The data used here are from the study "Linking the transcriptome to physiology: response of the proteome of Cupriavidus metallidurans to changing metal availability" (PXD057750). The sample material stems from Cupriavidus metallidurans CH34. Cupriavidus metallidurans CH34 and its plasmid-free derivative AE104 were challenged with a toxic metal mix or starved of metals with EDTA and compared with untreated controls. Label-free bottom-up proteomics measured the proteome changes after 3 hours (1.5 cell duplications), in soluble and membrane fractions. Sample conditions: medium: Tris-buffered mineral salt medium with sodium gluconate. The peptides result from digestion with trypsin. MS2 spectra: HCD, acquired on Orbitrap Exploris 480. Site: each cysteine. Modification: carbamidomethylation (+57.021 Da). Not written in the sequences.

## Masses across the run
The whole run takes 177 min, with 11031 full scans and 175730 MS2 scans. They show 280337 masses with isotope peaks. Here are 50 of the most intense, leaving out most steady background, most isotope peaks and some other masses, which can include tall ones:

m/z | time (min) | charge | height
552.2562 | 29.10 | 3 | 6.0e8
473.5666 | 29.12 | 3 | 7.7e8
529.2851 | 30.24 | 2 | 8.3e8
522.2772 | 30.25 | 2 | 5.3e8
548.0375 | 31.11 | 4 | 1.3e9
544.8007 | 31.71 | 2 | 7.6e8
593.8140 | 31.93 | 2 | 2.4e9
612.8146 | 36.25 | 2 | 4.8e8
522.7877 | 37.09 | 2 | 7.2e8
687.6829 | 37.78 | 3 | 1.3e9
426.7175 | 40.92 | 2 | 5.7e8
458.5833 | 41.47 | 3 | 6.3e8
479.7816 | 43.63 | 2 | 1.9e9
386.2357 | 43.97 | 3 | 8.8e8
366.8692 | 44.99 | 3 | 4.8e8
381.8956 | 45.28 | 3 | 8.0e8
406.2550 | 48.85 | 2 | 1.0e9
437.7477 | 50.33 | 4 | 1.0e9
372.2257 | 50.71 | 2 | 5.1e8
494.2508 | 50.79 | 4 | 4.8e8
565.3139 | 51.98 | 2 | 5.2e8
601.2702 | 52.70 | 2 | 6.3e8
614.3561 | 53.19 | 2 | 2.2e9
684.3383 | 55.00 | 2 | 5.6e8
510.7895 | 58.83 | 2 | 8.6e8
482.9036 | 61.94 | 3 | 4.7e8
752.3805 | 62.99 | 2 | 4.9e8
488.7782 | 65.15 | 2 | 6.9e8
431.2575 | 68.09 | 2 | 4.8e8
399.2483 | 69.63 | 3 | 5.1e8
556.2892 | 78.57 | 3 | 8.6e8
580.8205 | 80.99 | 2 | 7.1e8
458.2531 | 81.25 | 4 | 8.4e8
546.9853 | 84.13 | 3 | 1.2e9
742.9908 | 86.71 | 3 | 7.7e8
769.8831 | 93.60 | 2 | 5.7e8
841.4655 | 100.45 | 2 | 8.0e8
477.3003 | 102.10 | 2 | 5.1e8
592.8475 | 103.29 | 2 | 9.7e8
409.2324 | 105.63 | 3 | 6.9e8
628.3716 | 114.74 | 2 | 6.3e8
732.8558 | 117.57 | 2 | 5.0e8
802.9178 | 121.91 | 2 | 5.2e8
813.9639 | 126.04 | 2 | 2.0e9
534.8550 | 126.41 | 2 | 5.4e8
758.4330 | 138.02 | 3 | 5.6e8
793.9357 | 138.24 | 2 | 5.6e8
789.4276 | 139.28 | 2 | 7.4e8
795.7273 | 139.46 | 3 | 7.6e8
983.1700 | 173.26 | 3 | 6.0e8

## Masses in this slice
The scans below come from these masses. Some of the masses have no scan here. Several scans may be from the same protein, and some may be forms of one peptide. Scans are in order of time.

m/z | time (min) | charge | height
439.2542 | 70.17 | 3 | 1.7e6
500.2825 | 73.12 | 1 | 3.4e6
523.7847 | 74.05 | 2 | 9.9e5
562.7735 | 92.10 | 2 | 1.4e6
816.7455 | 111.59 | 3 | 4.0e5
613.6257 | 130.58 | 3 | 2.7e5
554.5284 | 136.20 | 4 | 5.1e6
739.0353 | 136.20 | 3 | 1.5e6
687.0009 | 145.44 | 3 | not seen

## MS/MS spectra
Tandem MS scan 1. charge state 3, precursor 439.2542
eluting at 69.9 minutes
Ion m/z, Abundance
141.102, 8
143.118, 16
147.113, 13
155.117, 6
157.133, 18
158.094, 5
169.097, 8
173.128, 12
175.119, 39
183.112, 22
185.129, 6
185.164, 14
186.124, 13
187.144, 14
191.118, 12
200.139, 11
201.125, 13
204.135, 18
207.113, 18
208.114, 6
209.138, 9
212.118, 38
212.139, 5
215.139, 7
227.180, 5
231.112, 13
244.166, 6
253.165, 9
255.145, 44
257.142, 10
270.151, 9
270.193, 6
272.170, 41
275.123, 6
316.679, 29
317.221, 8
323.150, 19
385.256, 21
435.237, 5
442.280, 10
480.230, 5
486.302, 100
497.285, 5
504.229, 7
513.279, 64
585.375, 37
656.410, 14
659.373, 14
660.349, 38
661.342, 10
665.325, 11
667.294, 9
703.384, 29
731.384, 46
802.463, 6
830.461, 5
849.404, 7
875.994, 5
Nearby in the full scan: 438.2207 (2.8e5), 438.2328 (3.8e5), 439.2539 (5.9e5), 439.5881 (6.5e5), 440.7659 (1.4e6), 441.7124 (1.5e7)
Best candidate: LRQDFAVTLPR [99%]
Assigned peaks:
158.094	y1-NH3
173.128	int(VT-CO)
175.119	y1
183.112	int(VT-H2O)
187.144	int(TL-CO)
191.118	b3-NH3^2
201.125	int(VT)
215.139	int(TL)
253.165	b2-NH3
255.145	y2-NH3
257.142	b4^2
270.193	b2
272.170	y2
385.256	y3
486.302	y4
513.279	b4
585.375	y5
656.410	y6
660.349	b5
731.384	b6
802.463	a7
830.461	b7

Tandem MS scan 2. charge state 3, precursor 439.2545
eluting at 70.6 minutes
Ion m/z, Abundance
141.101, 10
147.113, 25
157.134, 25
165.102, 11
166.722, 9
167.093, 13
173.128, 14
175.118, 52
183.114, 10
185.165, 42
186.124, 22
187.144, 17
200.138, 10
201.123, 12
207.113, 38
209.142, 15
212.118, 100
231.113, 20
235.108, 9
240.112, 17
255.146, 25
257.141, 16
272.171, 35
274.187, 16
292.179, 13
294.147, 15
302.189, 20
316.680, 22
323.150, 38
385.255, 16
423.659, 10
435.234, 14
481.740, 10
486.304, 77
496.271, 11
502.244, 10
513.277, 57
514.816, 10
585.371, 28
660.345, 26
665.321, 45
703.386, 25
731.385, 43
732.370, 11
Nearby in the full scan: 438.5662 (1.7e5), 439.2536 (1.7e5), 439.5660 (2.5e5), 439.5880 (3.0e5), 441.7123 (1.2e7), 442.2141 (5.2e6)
Same precursor as scan 1. Recurring here: that scan's b4^2, b5, b6, y1, y2, y3, y4 and y5.
Best candidate: LRQDFAVTLPR [99%]
Assigned peaks:
175.118	y1
255.146	y2-NH3
257.141	b4^2
272.171	y2
385.255	y3
486.304	y4
513.277	b4
585.371	y5
660.345	b5
703.386	a6
731.385	b6

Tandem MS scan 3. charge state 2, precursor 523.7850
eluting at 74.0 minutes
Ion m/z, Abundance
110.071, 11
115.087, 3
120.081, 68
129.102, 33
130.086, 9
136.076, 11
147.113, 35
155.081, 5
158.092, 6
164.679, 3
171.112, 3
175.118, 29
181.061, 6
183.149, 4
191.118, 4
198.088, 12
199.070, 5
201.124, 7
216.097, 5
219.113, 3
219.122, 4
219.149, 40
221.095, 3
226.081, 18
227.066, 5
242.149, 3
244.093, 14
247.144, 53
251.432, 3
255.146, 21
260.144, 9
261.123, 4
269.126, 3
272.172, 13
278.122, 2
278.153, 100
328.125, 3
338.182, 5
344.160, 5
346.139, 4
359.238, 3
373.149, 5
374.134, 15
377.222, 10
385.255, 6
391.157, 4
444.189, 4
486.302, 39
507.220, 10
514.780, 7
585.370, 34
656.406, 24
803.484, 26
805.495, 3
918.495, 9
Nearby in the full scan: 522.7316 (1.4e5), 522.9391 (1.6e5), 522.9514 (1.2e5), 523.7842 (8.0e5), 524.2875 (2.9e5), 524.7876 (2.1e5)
Compared with scan 1, this peptide measures about 269.19 Da lighter. Recurring here: scan 1's y1, y2, y3, y4, y5 and y6. Moved by the same mass: scan 1's b4 to 244.093 (b2 here), b5 to 391.157 (b3 here).
Best candidate: QDFAVTLPR [99%]
Assigned peaks:
120.081	immonium F
158.092	y1-NH3
171.112	int(AV)
175.118	y1
191.118	int(FA-CO)
201.124	int(VT)
216.097	a2
219.113	int(FA)
226.081	b2-H2O
227.066	b2-NH3
244.093	b2
255.146	y2-NH3
272.172	y2
373.149	b3-H2O
374.134	b3-NH3
385.255	y3
391.157	b3
444.189	b4-H2O
486.302	y4
514.780	p-H2O^2
585.370	y5
656.406	y6
803.484	y7
918.495	y8

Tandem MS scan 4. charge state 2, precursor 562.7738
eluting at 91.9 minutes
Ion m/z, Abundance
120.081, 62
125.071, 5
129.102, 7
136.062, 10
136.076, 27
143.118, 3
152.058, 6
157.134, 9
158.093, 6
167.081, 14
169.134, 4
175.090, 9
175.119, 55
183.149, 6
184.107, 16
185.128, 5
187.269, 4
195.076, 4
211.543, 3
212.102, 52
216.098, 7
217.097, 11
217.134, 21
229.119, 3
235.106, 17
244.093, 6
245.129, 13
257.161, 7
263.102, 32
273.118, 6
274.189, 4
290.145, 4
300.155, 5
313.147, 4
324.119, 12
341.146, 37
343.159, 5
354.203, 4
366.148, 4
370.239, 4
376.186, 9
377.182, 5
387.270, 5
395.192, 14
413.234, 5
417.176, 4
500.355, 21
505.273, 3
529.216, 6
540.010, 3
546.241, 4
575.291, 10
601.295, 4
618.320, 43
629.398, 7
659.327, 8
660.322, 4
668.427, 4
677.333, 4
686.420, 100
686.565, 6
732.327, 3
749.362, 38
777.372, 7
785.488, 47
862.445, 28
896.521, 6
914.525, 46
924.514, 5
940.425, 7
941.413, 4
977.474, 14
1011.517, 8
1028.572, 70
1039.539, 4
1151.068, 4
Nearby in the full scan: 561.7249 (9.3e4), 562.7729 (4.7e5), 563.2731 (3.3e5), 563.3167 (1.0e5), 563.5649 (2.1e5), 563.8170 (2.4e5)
Best candidate: FDLMSQLDR [99%]
Assigned peaks:
120.081	immonium F
158.093	y1-NH3
175.119	y1
235.106	a2
263.102	b2
273.118	y2-NH3
290.145	y2
376.186	b3
601.295	y5-NH3
618.320	y5
732.327	y6-NH3
749.362	y6
862.445	y7
977.474	y8

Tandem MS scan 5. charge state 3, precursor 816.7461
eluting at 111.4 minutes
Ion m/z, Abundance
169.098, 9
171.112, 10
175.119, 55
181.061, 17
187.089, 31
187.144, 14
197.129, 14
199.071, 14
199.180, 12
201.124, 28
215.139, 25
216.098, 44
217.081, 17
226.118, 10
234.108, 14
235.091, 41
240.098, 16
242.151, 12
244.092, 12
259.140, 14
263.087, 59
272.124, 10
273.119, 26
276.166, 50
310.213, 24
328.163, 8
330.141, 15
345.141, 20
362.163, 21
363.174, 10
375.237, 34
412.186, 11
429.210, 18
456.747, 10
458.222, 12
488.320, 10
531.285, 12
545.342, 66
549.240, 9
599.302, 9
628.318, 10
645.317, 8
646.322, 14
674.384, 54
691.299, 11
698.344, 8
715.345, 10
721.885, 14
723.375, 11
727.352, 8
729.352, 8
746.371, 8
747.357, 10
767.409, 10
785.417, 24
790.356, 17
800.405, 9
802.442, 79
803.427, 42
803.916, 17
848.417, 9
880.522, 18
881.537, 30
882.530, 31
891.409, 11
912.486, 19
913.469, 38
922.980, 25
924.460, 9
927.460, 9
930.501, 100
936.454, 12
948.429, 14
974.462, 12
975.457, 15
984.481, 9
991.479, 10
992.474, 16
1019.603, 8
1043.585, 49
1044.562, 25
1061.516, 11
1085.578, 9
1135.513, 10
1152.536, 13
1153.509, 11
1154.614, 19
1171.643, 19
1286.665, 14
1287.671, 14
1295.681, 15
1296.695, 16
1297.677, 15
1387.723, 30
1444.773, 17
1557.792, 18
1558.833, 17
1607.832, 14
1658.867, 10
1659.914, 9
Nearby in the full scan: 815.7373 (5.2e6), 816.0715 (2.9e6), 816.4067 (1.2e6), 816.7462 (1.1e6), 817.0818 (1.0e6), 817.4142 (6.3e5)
Best candidate: MMVTGGNVTGITDQLQQEGLVTR [99%]
Assigned peaks:
171.112	int(GI)
175.119	y1
187.144	int(IT-CO)
197.129	int(IT-H2O)
199.071	int(TD-H2O)
201.124	int(VT)
215.139	int(IT)
216.098	int(TGG)
217.081	int(TD)
235.091	a2
242.151	int(QL)
244.092	int(DQ)
259.140	y2-NH3
263.087	b2
276.166	y2
328.163	int(GGNV)
330.141	int(TGGN)
345.141	int(TDQ)
362.163	b3
375.237	y3
456.747	y8-H2O^2
458.222	int(ITDQ)
488.320	y4
545.342	y5
674.384	y6
691.299	b7
785.417	y7-NH3
790.356	b8
802.442	y7
891.409	b9
912.486	y8-H2O
913.469	y8-NH3
930.501	y8
948.429	b10
1043.585	y9
1061.516	b11
1154.614	y10-NH3
1171.643	y10
1286.665	y11
1287.671	y11 isotope
1387.723	y12
1658.867	y15

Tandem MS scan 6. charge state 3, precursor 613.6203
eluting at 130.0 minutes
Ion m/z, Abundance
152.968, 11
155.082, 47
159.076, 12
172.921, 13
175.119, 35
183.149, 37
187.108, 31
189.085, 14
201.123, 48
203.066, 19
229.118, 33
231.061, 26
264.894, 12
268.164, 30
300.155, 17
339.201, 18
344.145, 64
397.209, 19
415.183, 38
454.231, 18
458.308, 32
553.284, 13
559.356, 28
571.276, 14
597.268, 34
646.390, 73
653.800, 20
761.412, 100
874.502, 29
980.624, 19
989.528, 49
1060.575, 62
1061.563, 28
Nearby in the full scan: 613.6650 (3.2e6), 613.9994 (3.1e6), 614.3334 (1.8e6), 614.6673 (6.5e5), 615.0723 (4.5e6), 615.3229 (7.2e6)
Best candidate: no confident match

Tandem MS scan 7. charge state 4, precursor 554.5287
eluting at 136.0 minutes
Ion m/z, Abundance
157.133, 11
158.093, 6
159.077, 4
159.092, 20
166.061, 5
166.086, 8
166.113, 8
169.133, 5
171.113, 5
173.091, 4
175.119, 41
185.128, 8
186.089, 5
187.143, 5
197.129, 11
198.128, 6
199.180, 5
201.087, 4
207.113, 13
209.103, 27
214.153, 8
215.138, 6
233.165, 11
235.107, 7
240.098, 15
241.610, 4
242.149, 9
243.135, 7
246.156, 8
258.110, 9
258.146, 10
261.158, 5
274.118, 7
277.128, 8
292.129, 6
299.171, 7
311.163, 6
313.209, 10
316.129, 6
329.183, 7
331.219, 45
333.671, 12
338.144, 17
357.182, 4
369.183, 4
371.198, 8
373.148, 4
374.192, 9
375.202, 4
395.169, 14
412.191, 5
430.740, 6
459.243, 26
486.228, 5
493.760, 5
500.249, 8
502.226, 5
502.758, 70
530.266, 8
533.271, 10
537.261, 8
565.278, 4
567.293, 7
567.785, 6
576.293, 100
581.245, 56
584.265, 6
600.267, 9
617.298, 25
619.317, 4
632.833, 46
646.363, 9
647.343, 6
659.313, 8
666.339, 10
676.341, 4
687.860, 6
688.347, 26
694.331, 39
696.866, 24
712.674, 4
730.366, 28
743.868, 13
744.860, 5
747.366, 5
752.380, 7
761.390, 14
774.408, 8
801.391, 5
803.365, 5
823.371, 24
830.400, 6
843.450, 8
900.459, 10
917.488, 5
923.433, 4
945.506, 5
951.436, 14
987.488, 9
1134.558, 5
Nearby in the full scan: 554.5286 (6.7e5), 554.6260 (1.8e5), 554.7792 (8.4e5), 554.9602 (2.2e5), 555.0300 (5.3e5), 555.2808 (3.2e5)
Best candidate: AHEGWIEQLFSGLAETDRR [99%]
Assigned peaks:
157.133	int(LA-CO)
158.093	y1-NH3
159.092	immonium W
166.113	y2^2
171.113	int(GL)
173.091	int(AE-CO)
175.119	y1
185.128	int(LA)
201.087	int(AE)
207.113	int(FS-CO)
209.103	b2
214.153	int(QL-CO)
215.138	int(IE-CO)
233.165	int(LF-CO)
235.107	int(FS)
240.098	int(EQ-H2O)
242.149	int(QL)
243.135	int(IE)
258.110	int(EQ)
258.146	int(SGL)
261.158	int(LF)
274.118	int(FSG-H2O)
292.129	int(FSG)
313.209	y2-H2O
329.183	int(SGLA)
331.219	y2
338.144	b3
373.148	int(EGW)
374.192	y6^2
395.169	b4
412.191	b7^2
430.740	y7^2
459.243	y8^2
493.760	y9-H2O^2
502.226	int(ETDR)
502.758	y9^2
530.266	y4-NH3
567.293	y10-H2O^2
567.785	y10-NH3^2
576.293	y10^2
581.245	b5
632.833	y11^2
659.313	y5-NH3
666.339	a6
676.341	y5
687.860	y12-H2O^2
688.347	y12-NH3^2
694.331	b6
696.866	y12^2
747.366	y6
752.380	y13-H2O^2
761.390	y13^2
823.371	b7
900.459	y8-NH3
917.488	y8
923.433	a8
951.436	b8
987.488	y9-NH3
1134.558	y10-NH3

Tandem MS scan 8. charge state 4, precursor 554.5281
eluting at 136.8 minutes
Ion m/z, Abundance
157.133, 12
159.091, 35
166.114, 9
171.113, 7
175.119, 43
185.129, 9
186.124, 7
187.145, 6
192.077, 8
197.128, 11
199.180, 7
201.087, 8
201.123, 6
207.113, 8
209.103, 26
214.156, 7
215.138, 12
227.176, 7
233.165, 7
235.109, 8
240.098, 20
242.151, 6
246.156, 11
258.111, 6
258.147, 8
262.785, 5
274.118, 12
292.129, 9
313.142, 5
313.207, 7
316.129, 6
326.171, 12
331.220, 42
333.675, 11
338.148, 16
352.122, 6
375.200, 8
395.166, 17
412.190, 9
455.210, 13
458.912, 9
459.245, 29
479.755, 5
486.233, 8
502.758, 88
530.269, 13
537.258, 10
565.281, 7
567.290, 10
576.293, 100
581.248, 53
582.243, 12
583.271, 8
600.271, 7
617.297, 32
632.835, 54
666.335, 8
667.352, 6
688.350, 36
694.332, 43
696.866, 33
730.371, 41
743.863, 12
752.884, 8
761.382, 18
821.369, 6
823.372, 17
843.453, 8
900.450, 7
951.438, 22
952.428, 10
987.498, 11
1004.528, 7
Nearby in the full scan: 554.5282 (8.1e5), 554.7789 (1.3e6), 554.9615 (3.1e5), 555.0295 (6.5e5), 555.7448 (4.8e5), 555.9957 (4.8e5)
The same precursor as scan 7. Shared peaks include scan 7's y2, y2^2, y8^2, y9^2, y10^2, y11^2, y12^2 and y13^2.
Best candidate: AHEGWIEQLFSGLAETDRR [99%]
Assigned peaks:
157.133	int(LA-CO)
159.091	immonium W
166.114	y2^2
171.113	int(GL)
175.119	y1
185.129	int(LA)
201.087	int(AE)
207.113	int(FS-CO)
209.103	b2
214.156	int(QL-CO)
235.109	int(FS)
242.151	int(QL)
258.147	int(SGL)
274.118	int(FSG-H2O)
292.129	int(FSG)
313.207	y2-H2O
331.220	y2
338.148	b3
395.166	b4
412.190	b7^2
459.245	y8^2
486.233	int(EGWI)
502.758	y9^2
530.269	y4-NH3
567.290	y10-H2O^2
576.293	y10^2
581.248	b5
632.835	y11^2
666.335	a6
688.350	y12-NH3^2
694.332	b6
696.866	y12^2
761.382	y13^2
823.372	b7
900.450	y8-NH3
951.438	b8

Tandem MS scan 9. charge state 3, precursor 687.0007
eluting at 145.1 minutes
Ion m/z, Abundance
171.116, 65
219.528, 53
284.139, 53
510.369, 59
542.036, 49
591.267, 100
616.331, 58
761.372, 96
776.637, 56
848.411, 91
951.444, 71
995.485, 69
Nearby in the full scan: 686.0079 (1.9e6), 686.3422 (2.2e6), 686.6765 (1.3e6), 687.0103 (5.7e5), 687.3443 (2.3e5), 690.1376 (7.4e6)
Against scan 7, this peptide measures about 156.11 Da lighter. Recurring here: that scan's b8. Shifted by that mass: scan 7's y6 to 591.267 (y5 here), y8 to 761.372 (y7 here).
Best candidate: AHEGWIEQLFSGLAETDR [90%]
Assigned peaks:
591.267	y5
761.372	y7
848.411	y8
951.444	b8
995.485	y9

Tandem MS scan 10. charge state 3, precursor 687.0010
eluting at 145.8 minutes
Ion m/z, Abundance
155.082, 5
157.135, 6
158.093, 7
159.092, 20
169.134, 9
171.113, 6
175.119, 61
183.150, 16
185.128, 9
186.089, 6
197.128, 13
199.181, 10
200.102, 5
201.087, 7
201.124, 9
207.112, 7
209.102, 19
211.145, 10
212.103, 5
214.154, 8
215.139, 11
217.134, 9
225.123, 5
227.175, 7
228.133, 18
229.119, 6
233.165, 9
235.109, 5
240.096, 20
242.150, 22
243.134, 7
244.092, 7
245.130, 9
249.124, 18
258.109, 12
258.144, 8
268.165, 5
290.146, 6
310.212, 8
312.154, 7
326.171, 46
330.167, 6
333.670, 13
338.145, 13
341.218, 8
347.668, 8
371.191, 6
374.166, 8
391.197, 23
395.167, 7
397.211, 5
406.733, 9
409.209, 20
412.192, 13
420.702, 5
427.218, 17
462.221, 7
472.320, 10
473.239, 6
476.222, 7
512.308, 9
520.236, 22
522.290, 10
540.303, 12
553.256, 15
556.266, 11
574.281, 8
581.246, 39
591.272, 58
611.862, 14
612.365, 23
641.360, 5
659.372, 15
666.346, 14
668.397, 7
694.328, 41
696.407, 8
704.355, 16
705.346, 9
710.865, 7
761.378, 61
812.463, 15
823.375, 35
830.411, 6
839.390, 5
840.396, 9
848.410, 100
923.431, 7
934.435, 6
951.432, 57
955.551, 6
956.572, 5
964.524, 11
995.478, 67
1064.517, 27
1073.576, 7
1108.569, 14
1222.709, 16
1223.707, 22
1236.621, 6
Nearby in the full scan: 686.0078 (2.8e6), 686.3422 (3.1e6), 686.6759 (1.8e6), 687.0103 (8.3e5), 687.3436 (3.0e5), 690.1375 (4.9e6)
The same precursor as scan 9. Shared peaks include that scan's b8, y5, y7, y8 and y9.
Best candidate: AHEGWIEQLFSGLAETDR [99%]
Assigned peaks:
157.135	int(LA-CO)
158.093	y1-NH3
159.092	immonium W
171.113	int(GL)
175.119	y1
185.128	int(LA)
201.087	int(AE)
207.112	int(FS-CO)
209.102	b2
214.154	int(QL-CO)
215.139	int(IE-CO)
225.123	int(IE-H2O)
235.109	int(FS)
240.096	int(EQ-H2O)
242.150	int(QL)
243.134	int(IE)
258.109	int(EQ)
258.144	int(SGL)
290.146	y2
338.145	b3
347.668	b6^2
371.191	int(IEQ)
374.166	y3-NH3
391.197	y3
395.167	b4
412.192	b7^2
476.222	b8^2
520.236	y4
581.246	b5
591.272	y5
694.328	b6
704.355	y6
761.378	y7
823.375	b7
848.410	y8
923.431	a8
934.435	b17-NH3^2
951.432	b8
995.478	y9
1064.517	b9
1108.569	y10
1236.621	y11

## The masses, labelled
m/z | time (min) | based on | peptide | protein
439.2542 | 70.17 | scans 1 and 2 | LRQDFAVTLPR | Transcriptional regulator, MarR-family (Q1LIK8)
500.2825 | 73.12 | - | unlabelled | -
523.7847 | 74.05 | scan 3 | QDFAVTLPR | Transcriptional regulator, MarR-family (Q1LIK8)
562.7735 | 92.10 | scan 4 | FDLMSQLDR | Transcriptional regulator, MarR-family (Q1LIK8)
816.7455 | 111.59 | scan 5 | MMVTGGNVTGITDQLQQEGLVTR | Transcriptional regulator, MarR-family (Q1LIK8)
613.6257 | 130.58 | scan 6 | unlabelled | -
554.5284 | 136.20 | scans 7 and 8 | AHEGWIEQLFSGLAETDRR | Transcriptional regulator, MarR-family (Q1LIK8)
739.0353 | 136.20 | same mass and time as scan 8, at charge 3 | AHEGWIEQLFSGLAETDRR | Transcriptional regulator, MarR-family (Q1LIK8)
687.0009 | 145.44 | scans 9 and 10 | AHEGWIEQLFSGLAETDR | Transcriptional regulator, MarR-family (Q1LIK8)

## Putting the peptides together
- Scans 1, 2, 3, 4, 5, 7, 8, 9 and 10: 6 peptides of Transcriptional regulator, MarR-family (Rmet_3146, Q1LIK8). These scans cover residues 51-70, 84-106 and 134-152 of its 168 residues.